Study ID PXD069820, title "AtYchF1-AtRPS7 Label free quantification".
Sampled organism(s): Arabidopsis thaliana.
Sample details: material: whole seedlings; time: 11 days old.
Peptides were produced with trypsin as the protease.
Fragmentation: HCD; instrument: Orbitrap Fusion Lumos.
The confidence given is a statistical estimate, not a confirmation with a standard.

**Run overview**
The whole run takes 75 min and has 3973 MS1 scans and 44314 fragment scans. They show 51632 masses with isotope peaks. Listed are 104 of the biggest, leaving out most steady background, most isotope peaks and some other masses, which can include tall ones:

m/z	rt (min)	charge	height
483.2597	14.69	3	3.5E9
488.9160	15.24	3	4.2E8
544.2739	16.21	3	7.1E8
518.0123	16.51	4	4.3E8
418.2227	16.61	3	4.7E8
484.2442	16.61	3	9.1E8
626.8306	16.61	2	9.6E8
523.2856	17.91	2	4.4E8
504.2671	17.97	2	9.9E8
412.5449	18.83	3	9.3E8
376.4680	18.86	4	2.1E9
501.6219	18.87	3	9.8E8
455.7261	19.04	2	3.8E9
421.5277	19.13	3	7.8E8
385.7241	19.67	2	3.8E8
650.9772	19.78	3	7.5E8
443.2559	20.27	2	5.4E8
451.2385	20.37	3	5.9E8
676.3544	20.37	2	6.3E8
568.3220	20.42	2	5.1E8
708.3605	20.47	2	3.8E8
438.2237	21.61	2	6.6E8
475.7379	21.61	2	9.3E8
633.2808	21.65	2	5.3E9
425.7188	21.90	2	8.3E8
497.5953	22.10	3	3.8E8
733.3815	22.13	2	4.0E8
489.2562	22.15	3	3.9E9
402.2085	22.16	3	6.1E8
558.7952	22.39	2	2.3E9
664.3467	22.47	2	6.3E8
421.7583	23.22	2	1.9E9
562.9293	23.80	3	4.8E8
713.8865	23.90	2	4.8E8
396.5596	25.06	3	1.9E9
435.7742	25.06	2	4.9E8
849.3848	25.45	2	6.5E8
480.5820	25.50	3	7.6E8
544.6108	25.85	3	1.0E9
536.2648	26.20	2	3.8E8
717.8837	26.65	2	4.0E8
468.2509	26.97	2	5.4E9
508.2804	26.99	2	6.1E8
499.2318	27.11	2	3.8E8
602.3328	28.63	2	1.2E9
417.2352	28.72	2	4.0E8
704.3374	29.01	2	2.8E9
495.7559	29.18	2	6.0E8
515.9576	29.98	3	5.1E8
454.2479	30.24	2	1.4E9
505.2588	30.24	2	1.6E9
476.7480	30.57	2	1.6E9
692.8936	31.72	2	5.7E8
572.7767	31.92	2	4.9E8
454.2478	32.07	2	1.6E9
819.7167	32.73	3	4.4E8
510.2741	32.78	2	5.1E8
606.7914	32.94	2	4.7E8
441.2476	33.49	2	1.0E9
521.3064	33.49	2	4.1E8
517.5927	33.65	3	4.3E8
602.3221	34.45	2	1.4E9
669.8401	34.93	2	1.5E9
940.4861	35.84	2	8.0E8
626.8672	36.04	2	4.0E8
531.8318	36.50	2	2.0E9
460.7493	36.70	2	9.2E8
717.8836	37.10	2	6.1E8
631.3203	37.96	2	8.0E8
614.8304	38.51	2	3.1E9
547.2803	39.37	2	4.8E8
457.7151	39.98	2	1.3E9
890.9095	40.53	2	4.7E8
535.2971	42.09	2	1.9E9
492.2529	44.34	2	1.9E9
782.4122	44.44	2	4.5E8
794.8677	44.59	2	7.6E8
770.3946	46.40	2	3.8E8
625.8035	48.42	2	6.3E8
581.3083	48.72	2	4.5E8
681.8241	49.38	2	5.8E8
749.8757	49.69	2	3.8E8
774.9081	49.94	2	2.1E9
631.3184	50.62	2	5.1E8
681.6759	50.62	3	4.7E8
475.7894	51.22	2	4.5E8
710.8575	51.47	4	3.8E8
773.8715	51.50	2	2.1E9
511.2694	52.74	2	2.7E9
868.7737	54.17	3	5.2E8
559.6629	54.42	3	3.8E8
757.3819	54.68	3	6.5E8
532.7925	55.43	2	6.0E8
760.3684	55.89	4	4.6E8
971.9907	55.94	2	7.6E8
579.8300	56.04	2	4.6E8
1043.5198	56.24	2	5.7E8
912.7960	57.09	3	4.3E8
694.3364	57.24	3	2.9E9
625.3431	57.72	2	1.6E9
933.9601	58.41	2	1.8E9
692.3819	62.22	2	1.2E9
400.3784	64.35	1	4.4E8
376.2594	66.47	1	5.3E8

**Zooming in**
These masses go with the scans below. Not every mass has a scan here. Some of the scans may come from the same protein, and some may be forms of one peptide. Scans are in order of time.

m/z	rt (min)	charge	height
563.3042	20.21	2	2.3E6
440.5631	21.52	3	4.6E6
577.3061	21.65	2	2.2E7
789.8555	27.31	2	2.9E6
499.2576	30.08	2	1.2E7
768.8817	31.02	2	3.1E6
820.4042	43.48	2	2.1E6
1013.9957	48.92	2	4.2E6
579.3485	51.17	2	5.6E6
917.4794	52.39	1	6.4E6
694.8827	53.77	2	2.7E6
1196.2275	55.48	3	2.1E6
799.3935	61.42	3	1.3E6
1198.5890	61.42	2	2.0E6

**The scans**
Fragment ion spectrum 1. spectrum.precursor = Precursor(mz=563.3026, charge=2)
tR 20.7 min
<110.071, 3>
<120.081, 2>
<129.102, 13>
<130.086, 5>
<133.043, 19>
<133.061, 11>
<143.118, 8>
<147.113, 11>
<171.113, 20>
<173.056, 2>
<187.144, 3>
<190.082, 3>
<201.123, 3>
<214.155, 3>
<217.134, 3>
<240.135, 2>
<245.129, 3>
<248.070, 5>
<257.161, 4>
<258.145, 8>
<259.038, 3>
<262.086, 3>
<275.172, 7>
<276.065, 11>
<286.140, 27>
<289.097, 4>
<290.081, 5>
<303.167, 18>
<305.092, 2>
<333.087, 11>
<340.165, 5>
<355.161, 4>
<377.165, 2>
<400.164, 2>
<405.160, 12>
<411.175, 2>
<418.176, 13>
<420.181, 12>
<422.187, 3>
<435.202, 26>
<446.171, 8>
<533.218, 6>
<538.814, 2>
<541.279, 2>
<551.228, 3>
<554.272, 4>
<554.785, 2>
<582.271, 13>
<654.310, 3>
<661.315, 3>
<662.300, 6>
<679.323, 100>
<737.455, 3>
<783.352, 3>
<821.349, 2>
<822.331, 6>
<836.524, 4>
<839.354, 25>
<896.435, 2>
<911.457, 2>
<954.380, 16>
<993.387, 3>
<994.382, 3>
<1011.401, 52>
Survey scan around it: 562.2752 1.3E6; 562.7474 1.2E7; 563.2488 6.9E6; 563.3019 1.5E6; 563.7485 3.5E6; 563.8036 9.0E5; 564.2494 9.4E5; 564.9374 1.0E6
Possible sequences:
1. C(cam)EVTLFTKK, probable
Protein: Similarity to ribosomal protein 30S subunit (Q9FLV3)
Ions assigned: immonium F (120.081), y1-18 (129.102), y1-17 (130.086), a1 (133.043), y1 (147.113), a2 (262.086), b2 (290.081), precursor-17^2+ (554.785), y6 (737.455), y7 (836.524)
Likely also present: LGDC(cam)PFC(cam)QK [z=2] - b2 (171.113), y2 (275.172), b3 (286.140), y3 (435.202), b4 (446.171), y4 (582.271), y5 (679.323), y6 (839.354), y7 (954.380), y8 (1011.401)

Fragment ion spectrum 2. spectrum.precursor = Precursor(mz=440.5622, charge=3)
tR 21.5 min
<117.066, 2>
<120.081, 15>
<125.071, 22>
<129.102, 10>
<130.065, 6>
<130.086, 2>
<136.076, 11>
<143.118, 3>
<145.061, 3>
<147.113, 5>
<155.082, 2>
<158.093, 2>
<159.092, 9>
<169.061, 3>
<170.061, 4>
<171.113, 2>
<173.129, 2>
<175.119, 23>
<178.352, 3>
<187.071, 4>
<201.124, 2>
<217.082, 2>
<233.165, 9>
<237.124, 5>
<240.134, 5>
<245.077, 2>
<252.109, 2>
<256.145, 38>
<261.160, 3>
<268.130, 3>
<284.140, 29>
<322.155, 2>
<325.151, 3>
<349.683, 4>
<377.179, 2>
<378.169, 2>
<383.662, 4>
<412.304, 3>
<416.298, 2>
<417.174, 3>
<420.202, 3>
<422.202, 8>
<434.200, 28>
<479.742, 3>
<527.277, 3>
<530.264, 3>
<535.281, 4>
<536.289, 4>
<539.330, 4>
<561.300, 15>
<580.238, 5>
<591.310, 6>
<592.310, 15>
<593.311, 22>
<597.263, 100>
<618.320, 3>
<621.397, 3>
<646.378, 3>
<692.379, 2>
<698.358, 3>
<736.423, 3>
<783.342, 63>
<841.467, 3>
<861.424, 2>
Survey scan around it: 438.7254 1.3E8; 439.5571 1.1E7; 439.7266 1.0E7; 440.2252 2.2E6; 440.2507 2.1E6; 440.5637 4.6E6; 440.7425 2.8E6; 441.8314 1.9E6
Possible sequences:
1. FLTPYHPTTSR, confident
Protein: ATPase GET3A (GET3A, Q949M9)
Ions assigned: immonium F (120.081), immonium Y (136.076), y1-17 (158.093), y1 (175.119), a2 (233.165), b2 (261.160), y6^2+ (349.683), y8^2+ (479.742), y9^2+ (530.264), y5 (561.300), y6 (698.358), y7 (861.424)

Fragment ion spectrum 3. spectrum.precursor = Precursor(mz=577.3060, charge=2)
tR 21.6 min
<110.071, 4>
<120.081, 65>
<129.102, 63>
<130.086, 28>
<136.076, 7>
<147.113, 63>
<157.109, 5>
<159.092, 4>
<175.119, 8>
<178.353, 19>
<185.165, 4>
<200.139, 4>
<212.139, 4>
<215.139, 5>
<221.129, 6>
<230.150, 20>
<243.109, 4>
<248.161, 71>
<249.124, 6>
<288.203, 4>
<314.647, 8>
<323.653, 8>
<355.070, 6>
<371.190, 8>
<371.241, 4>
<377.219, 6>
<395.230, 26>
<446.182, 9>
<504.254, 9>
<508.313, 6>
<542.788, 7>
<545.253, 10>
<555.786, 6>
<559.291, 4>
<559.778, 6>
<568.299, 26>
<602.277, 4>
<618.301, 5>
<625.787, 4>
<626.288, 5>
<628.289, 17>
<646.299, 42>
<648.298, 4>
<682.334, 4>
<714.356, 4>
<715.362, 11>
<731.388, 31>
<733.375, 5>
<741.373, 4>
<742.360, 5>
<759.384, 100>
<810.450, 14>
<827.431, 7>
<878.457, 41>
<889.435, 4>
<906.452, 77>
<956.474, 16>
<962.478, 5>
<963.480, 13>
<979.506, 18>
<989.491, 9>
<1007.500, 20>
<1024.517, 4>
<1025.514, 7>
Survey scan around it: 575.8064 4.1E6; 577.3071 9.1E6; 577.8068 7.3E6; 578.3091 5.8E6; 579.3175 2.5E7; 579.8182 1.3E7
Possible sequences:
1. RC(cam)EVTLFTK, confident
Protein: Similarity to ribosomal protein 30S subunit (Q9FLV3)
Ions assigned: immonium F (120.081), y1-18 (129.102), y1-17 (130.086), y1 (147.113), int. TL (215.139), int. FT-28 (221.129), y2-18 (230.150), y2 (248.161), int. FT (249.124), b5-18^2+ (314.647), b5^2+ (323.653), b6-18^2+ (371.190), y3-18 (377.219), y3 (395.230), b3 (446.182), b8^2+ (504.254), y4 (508.313), b4 (545.253), precursor-18^2+ (568.299), a5 (618.301), b5-18 (628.289), b5 (646.299), a6 (731.388), b6-18 (741.373), b6-17 (742.360), b6 (759.384), a7 (878.457), b7 (906.452), a8 (979.506), b8-18 (989.491), b8 (1007.500)

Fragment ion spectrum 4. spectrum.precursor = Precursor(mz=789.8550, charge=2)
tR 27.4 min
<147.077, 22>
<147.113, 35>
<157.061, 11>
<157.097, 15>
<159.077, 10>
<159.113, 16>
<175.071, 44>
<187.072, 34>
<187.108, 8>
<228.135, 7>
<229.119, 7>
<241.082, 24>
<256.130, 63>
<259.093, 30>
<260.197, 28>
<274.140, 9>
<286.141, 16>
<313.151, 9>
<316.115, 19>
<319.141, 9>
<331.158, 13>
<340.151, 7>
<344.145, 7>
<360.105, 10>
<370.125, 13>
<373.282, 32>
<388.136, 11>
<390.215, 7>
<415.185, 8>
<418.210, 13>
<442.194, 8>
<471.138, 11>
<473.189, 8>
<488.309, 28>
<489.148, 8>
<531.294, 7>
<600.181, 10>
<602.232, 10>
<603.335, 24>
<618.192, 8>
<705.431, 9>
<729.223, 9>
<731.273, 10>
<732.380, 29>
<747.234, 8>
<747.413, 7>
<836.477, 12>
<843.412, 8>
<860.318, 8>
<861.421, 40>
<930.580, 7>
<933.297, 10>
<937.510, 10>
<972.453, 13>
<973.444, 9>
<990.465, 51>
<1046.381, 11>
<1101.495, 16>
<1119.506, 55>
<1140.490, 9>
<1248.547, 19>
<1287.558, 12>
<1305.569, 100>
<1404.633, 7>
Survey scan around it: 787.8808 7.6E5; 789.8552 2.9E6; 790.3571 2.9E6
Possible sequences:
1. SSVGEEEEEDDLIK, confident
Protein: Similarity to ribosomal protein 30S subunit (Q9FLV3)
Ions assigned: a2 (147.077), y1 (147.113), b2-18 (157.061), int. VG (157.097), int. GE-28 (159.077), int. SV-28 (159.113), b2 (175.071), int. GE (187.072), int. SV (187.108), int. DL (229.119), int. EE-18 (241.082), b3-18 (256.130), int. EE (259.093), y2 (260.197), b3 (274.140), int. VGE (286.141), b4-18 (313.151), int. GEE (316.115), b4 (331.158), int. DDL (344.145), int. EDD (360.105), int. EEE-18 (370.125), y3 (373.282), int. EEE (388.136), int. VGEE (415.185), b5-18 (442.194), int. EDDL (473.189), y4 (488.309), int. EEDD (489.148), y5 (603.335), y6 (732.380), y7-18 (843.412), y7 (861.421), y8-18 (972.453), y8-17 (973.444), y8 (990.465), y9-18 (1101.495), y9 (1119.506), y10 (1248.547), y11-18 (1287.558), y11 (1305.569), y12 (1404.633)

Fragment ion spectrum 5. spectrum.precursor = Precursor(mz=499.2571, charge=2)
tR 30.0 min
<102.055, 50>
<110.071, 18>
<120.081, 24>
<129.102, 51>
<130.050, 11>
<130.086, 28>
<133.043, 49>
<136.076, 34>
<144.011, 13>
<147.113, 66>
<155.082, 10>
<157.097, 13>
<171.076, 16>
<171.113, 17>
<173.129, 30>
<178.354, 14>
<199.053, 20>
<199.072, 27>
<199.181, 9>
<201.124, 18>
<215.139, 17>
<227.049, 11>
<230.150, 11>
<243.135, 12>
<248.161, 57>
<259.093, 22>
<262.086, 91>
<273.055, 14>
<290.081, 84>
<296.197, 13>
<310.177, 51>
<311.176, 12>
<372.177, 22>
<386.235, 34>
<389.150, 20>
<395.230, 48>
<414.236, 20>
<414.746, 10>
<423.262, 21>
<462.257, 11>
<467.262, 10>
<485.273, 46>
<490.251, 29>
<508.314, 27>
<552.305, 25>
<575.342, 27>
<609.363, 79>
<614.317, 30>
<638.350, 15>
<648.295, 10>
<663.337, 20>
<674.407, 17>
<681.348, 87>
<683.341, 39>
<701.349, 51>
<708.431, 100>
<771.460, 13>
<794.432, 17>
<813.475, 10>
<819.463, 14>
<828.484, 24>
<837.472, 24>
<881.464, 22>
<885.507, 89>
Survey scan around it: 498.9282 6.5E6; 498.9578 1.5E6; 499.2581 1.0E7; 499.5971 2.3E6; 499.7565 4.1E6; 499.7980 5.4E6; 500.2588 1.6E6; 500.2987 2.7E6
Relative to scan 1, this peptide measures about 128.09 Da lighter. Shared peaks include scan 1's b2 and y1. Moved by the same mass: scan 1's y6 to 609.363 (y5 here), y7 to 708.431 (y6 here).
Possible sequences:
1. C(cam)EVTLFTK, confident
Protein: Similarity to ribosomal protein 30S subunit (Q9FLV3)
Ions assigned: immonium E (102.055), immonium F (120.081), y1-18 (129.102), y1-17 (130.086), a1 (133.043), y1 (147.113), y2-18 (230.150), y2 (248.161), a2 (262.086), b2 (290.081), b3 (389.150), y3 (395.230), precursor-18^2+ (490.251), y4 (508.314), y5 (609.363), y6 (708.431), y7-18 (819.463), y7 (837.472)
Likely also present: KGVEAESIEELYK [z=3] - y2 (310.177), b4 (414.236), y3 (423.262), b5 (485.273), y4 (552.305), b6 (614.317), y5 (681.348), b7 (701.349), y6 (794.432), y7 (881.464)

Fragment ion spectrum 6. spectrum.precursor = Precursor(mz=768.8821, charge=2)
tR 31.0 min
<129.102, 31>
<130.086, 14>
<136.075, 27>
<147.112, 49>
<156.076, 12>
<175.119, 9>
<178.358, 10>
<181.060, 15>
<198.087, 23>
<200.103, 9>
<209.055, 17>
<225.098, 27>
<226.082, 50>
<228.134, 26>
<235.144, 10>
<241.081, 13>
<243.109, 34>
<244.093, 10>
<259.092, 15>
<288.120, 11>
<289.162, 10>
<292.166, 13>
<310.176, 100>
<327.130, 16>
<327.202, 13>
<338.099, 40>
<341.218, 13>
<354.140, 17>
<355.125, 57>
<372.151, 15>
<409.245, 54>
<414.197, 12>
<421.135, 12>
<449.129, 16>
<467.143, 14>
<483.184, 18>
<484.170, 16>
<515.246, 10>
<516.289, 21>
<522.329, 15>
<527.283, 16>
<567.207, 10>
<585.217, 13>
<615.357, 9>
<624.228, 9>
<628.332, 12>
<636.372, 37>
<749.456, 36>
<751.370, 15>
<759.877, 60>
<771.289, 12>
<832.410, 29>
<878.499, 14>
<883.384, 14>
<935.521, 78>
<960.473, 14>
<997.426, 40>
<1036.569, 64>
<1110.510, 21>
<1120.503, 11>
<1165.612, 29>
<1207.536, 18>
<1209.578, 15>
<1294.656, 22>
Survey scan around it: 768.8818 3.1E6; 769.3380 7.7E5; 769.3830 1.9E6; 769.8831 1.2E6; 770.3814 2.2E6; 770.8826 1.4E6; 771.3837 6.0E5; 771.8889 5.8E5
Possible sequences:
1. QNEETGEINIVYK, confident
Protein: Similarity to ribosomal protein 30S subunit (Q9FLV3)
Ions assigned: y1-18 (129.102), y1-17 (130.086), immonium Y (136.075), y1 (147.112), b2-18 (225.098), b2-17 (226.082), int. IN (228.134), int. EE-18 (241.081), b2 (243.109), int. NE (244.093), int. EE (259.092), int. ETG (288.120), y2-18 (292.166), y2 (310.176), int. NIV (327.202), int. INI (341.218), b3-18 (354.140), b3-17 (355.125), b3 (372.151), y3 (409.245), int. GEIN (414.197), b4-18 (483.184), b4-17 (484.170), y4 (522.329), b5-17 (585.217), y5 (636.372), y6 (749.456), precursor-18^2+ (759.877), y7 (878.499), b8-18 (883.384), y8 (935.521), b9-18 (997.426), y9 (1036.569), b10-18 (1110.510), y10 (1165.612), b11-18 (1209.578), y11 (1294.656)

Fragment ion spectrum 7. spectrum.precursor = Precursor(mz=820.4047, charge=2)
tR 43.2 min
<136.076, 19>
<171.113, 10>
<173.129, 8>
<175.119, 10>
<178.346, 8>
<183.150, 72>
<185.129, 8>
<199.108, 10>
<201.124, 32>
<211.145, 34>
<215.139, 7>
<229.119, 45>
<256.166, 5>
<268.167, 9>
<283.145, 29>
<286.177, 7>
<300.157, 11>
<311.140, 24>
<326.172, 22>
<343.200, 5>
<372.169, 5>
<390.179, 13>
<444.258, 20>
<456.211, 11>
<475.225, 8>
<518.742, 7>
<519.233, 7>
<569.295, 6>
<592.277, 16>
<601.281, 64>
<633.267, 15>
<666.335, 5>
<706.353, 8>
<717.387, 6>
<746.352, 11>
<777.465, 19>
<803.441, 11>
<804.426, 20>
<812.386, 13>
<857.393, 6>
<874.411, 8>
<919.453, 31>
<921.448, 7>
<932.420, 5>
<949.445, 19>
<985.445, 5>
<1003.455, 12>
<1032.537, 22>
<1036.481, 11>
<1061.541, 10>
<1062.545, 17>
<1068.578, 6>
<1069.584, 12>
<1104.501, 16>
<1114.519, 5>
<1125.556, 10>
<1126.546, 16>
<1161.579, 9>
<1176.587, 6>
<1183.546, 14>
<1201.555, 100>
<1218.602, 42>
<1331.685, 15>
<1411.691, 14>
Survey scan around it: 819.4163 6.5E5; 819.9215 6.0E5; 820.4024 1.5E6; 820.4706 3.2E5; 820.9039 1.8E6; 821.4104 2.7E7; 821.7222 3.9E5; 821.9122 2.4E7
Possible sequences:
1. VEPLPTEQLNEHSF, confident
Protein: Similarity to ribosomal protein 30S subunit (Q9FLV3)
Ions assigned: a2 (201.124), b2 (229.119), b3 (326.172), y3-18 (372.169), y3 (390.179), int. PTEQ (456.211), int. PTEQL (569.295), y10-18^2+ (592.277), y10^2+ (601.281), y5 (633.267), y12^2+ (706.353), y6 (746.352), y7 (874.411), y8-18 (985.445), y8 (1003.455), y9 (1104.501), y10-18 (1183.546), y10 (1201.555), y12 (1411.691)

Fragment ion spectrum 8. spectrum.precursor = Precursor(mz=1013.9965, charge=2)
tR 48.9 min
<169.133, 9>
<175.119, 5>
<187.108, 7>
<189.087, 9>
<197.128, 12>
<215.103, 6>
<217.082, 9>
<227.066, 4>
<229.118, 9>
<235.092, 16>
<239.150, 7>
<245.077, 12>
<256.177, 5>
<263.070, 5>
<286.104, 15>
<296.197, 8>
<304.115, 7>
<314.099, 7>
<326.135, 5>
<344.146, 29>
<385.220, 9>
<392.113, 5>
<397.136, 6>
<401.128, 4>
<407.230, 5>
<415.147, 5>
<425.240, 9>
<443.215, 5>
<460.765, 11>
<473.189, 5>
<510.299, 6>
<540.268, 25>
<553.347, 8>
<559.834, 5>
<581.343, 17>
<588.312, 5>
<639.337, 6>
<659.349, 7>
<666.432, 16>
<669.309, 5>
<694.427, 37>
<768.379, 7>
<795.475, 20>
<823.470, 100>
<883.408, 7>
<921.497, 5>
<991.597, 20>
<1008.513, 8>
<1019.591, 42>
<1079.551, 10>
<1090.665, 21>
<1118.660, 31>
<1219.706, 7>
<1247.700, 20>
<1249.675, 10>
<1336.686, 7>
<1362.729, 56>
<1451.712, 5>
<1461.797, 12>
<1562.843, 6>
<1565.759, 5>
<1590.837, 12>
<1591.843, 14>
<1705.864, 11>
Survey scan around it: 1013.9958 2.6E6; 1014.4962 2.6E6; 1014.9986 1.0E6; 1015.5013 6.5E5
Possible sequences:
1. VREPVIEPVVEDVEDSTD, confident
Protein: Similarity to ribosomal protein 30S subunit (Q9FLV3)
Ions assigned: int. PV-28 (169.133), int. DV-28 (187.108), int. ST (189.087), int. PV (197.128), int. DV (215.103), y2-18 (217.082), int. ED-18 (227.066), int. VE (229.118), y2 (235.092), b2-17 (239.150), int. ED (245.077), b2 (256.177), int. PVV (296.197), y3-18 (304.115), int. VED-18 (326.135), int. VED (344.146), b3 (385.220), int. EPVV (425.240), int. VVED (443.215), int. EDVE (473.189), b9^2+ (510.299), int. PVVED (540.268), a5 (553.347), b10^2+ (559.834), b5 (581.343), int. PVVEDV (639.337), a6 (666.432), b6 (694.427), a7 (795.475), b7 (823.470), a9 (991.597), b9 (1019.591), a10 (1090.665), b10 (1118.660), a11 (1219.706), b11 (1247.700), b12 (1362.729), b13 (1461.797), a14 (1562.843), b14 (1590.837), b14 isotope (1591.843), b15 (1705.864)

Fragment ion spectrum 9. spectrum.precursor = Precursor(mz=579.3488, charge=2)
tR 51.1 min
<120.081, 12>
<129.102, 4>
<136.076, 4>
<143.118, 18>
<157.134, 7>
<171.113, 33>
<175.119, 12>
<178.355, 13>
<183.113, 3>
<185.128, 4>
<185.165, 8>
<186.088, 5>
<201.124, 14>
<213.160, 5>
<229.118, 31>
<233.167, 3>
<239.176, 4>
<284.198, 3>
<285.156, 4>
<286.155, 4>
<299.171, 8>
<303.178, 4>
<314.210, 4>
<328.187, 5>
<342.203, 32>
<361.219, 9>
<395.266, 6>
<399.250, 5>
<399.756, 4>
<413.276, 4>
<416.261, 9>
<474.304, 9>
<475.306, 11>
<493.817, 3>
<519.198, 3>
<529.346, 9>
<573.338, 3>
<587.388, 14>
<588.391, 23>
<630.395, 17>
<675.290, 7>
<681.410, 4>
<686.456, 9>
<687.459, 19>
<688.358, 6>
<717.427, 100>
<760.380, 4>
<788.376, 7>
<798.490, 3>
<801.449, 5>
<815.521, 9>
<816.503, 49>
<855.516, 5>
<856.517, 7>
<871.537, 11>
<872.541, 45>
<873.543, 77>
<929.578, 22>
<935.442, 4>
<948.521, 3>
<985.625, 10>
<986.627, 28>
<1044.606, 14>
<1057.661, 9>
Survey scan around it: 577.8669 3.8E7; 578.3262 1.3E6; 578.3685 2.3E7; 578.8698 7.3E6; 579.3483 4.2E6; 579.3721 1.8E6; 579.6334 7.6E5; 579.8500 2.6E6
Possible sequences:
1. IDLVSTIIQR, confident
Protein: Similarity to ribosomal protein 30S subunit (Q9FLV3)
Ions assigned: y1 (175.119), a2 (201.124), b2 (229.118), y2-17 (286.155), y2 (303.178), a3 (314.210), int. DLV (328.187), b3 (342.203), y3 (416.261), y4 (529.346), y5 (630.395), y6 (717.427), y7-18 (798.490), b8 (855.516), y8 (929.578), y9 (1044.606)

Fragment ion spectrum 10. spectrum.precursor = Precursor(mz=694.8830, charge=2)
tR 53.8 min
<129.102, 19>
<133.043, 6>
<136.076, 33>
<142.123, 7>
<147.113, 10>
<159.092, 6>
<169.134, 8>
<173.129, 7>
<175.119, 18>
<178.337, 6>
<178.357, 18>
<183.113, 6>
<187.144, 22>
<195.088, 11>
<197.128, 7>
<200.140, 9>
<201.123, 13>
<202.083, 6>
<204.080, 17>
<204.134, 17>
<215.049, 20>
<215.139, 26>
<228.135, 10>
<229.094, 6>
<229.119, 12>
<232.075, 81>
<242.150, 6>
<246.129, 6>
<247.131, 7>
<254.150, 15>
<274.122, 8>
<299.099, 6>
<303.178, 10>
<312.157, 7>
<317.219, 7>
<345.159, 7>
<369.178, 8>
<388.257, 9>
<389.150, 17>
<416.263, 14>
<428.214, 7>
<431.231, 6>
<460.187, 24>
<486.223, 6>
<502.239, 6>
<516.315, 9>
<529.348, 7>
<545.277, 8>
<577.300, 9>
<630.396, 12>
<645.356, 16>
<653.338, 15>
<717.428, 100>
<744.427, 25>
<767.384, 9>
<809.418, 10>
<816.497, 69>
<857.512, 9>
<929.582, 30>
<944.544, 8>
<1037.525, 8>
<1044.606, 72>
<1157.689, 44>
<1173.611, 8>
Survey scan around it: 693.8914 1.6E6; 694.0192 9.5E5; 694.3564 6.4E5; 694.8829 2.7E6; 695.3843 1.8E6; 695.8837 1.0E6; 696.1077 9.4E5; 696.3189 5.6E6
Against scan 9, the neutral mass is about 231.07 Da heavier. Recurring here: scan 9's y1, y2, y3, y4, y5, y6, y8 and y9. Shifted by that mass: that scan's b2 to 460.187 (b4 here).
Possible sequences:
1. AC(cam)IDLVSTIIQR, confident
Protein: Similarity to ribosomal protein 30S subunit (Q9FLV3)
Ions assigned: immonium C(cam) (133.043), y1 (175.119), int. TI-28 (187.144), int. TI-18 (197.128), int. ID-28 (201.123), a2 (204.080), int. TI (215.139), int. ID (229.119), b2 (232.075), int. IQ (242.150), int. C(cam)I-28 (246.129), int. C(cam)I (274.122), y2 (303.178), b3 (345.159), int. C(cam)ID (389.150), y3 (416.263), b4 (460.187), y4 (529.348), y5 (630.396), y6 (717.428), y7 (816.497), y8 (929.582), y9 (1044.606), y10 (1157.689)

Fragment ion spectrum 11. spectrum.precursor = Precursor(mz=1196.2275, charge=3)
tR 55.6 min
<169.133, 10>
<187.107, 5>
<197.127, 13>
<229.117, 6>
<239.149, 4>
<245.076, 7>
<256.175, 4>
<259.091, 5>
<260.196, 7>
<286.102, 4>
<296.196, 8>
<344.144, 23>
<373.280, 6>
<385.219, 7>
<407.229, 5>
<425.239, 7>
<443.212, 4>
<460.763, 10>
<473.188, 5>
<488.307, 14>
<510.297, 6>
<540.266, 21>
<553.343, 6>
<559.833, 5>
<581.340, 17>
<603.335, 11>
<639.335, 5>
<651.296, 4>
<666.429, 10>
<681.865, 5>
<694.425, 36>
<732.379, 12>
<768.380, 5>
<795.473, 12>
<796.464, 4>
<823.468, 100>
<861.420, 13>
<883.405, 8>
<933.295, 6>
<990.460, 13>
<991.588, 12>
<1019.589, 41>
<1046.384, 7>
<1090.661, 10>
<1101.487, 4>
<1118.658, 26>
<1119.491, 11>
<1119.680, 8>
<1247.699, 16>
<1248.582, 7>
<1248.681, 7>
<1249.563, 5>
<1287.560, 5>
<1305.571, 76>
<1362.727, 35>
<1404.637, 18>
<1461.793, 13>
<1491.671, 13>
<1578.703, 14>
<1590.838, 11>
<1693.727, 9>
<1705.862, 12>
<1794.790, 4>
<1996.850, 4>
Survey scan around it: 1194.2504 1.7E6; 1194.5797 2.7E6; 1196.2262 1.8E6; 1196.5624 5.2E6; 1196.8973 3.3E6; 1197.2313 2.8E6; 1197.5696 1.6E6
Relative to scan 8, the neutral mass is about 1559.68 Da heavier. The peaks in common include scan 8's b9^2+, b10, b10^2+, b11, b12, b13, b14 and b15. Shifted by that mass: that scan's y2 to 1794.790 (y16 here).
Possible sequences:
1. VREPVIEPVVEDVEDSTDSSVGEEEEEDDLIK, confident
Protein: Similarity to ribosomal protein 30S subunit (Q9FLV3)
Ions assigned: int. PV-28 (169.133), int. SV (187.107), int. PV (197.127), int. VE (229.117), b2-17 (239.149), int. ED (245.076), b2 (256.175), int. EE (259.091), y2 (260.196), int. PVV (296.196), int. VED (344.144), y3 (373.280), b3 (385.219), int. EPVV (425.239), int. VVED (443.212), b8^2+ (460.763), int. EDVE (473.188), y4 (488.307), b9^2+ (510.297), int. PVVED (540.266), a5 (553.343), b10^2+ (559.833), b5 (581.340), y5 (603.335), int. PVVEDV (639.335), a6 (666.429), b12^2+ (681.865), b6 (694.425), y6 (732.379), a7 (795.473), b7 (823.468), y7 (861.420), y8 (990.460), a9 (991.588), b9 (1019.589), a10 (1090.661), y9-18 (1101.487), b10 (1118.658), b11 (1247.699), y11-18 (1287.560), y11 (1305.571), b12 (1362.727), y12 (1404.637), b13 (1461.793), y13 (1491.671), y14 (1578.703), b14 (1590.838), y15 (1693.727), b15 (1705.862), y16 (1794.790), y18 (1996.850)

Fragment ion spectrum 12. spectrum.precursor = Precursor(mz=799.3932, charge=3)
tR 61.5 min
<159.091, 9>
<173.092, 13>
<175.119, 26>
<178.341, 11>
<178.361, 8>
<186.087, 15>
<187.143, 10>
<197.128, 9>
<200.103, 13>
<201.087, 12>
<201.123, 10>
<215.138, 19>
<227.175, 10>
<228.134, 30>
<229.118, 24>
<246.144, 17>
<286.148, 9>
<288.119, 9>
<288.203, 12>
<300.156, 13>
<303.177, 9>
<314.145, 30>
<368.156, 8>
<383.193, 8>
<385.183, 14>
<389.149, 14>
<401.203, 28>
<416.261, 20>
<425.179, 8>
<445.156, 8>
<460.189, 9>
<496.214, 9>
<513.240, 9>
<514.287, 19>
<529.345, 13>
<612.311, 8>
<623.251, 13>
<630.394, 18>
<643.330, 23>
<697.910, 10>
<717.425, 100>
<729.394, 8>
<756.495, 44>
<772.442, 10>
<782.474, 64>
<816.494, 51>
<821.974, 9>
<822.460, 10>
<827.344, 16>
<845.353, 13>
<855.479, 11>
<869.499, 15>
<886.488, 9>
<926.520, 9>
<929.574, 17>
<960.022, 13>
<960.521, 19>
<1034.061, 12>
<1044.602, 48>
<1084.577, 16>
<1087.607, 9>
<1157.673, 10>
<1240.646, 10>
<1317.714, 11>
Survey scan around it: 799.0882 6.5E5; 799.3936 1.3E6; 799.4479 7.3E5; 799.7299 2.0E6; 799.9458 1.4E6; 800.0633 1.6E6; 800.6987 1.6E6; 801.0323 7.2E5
Compared with scan 10, the neutral mass is about 1007.41 Da heavier. The peaks in common include that scan's y2, y3, y4, y5, y6, y7, y8 and y9.
Possible sequences:
1. AEEDAETVYAC(cam)IDLVSTIIQR, confident
Protein: Similarity to ribosomal protein 30S subunit (Q9FLV3)
Ions assigned: a2 (173.092), y1 (175.119), b2 (201.087), y2-17 (286.148), y2 (303.177), int. C(cam)ID (389.149), int. AETV (401.203), y3 (416.261), b4 (445.156), int. AC(cam)ID (460.189), y9-17^2+ (514.287), y4 (529.345), y5 (630.394), y6 (717.425), y7 (816.494), b8-18 (827.344), b8 (845.353), y8 (929.574), y9 (1044.602), y11 (1317.714)

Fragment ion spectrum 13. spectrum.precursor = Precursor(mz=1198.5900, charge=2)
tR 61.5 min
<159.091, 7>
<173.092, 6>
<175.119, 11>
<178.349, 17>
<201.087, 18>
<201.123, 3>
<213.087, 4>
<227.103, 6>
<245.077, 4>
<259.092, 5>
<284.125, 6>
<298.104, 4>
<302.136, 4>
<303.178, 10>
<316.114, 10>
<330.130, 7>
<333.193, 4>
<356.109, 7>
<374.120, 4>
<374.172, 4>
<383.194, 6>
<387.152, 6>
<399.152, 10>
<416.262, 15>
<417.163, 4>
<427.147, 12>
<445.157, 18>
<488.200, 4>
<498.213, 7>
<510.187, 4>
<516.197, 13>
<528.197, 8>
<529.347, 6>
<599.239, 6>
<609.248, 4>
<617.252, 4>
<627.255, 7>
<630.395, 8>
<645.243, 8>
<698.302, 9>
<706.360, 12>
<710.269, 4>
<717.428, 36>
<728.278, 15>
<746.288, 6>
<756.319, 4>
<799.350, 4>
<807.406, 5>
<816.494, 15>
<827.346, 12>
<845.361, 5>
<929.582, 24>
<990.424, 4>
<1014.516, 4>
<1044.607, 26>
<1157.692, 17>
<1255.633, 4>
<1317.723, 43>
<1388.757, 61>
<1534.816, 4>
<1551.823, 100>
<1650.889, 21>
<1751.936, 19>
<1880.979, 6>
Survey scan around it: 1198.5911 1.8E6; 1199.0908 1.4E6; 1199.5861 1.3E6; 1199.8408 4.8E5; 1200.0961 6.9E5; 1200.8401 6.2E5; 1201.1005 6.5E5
Same neutral mass as scan 12, in a different charge state and at about the same time. The peaks in common include that scan's y3, y4, y5, y6, y7, y8, y9 and y11.
Possible sequences:
1. AEEDAETVYAC(cam)IDLVSTIIQR, confident
Protein: Similarity to ribosomal protein 30S subunit (Q9FLV3)
Ions assigned: a2 (173.092), y1 (175.119), b2 (201.087), int. TV (201.123), int. ED (245.077), int. EE (259.092), int. EDA-18 (298.104), a3 (302.136), y2 (303.178), int. EDA (316.114), b3 (330.130), int. EED-18 (356.109), int. EED (374.120), y3 (416.262), a4 (417.163), b4-18 (427.147), b4 (445.157), a5 (488.200), b5 (516.197), y4 (529.347), y5 (630.395), b6 (645.243), y6 (717.428), b7-18 (728.278), b7 (746.288), y7 (816.494), b8-18 (827.346), b8 (845.361), y8 (929.582), y9 (1044.607), y10 (1157.692), y11 (1317.723), y12 (1388.757), y13 (1551.823), y14 (1650.889), y15 (1751.936), y16 (1880.979)

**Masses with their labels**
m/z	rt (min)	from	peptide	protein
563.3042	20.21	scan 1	C(cam)EVTLFTKK	Similarity to ribosomal protein 30S subunit (Q9FLV3)
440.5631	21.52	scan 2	FLTPYHPTTSR	GET3A
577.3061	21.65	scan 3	RC(cam)EVTLFTK	Similarity to ribosomal protein 30S subunit (Q9FLV3)
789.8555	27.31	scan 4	SSVGEEEEEDDLIK	Similarity to ribosomal protein 30S subunit (Q9FLV3)
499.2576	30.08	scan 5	C(cam)EVTLFTK	Similarity to ribosomal protein 30S subunit (Q9FLV3)
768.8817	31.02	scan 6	QNEETGEINIVYK	Similarity to ribosomal protein 30S subunit (Q9FLV3)
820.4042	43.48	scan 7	VEPLPTEQLNEHSF	Similarity to ribosomal protein 30S subunit (Q9FLV3)
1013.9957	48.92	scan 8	VREPVIEPVVEDVEDSTD	Similarity to ribosomal protein 30S subunit (Q9FLV3)
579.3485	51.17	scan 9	IDLVSTIIQR	Similarity to ribosomal protein 30S subunit (Q9FLV3)
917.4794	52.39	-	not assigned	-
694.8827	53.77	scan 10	AC(cam)IDLVSTIIQR	Similarity to ribosomal protein 30S subunit (Q9FLV3)
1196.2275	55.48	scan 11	VREPVIEPVVEDVEDSTDSSVGEEEEEDDLIK	Similarity to ribosomal protein 30S subunit (Q9FLV3)
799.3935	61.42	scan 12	AEEDAETVYAC(cam)IDLVSTIIQR	Similarity to ribosomal protein 30S subunit (Q9FLV3)
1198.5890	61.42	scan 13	AEEDAETVYAC(cam)IDLVSTIIQR	Similarity to ribosomal protein 30S subunit (Q9FLV3)

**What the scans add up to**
- Scans 1, 3, 4, 5, 6, 7, 8, 9, 10, 11, 12 and 13: 11 peptides of Similarity to ribosomal protein 30S subunit (Q9FLV3). These scans cover residues 195-204, 210-230, 254-285, 318-330 and 350-363 of its 365 residues.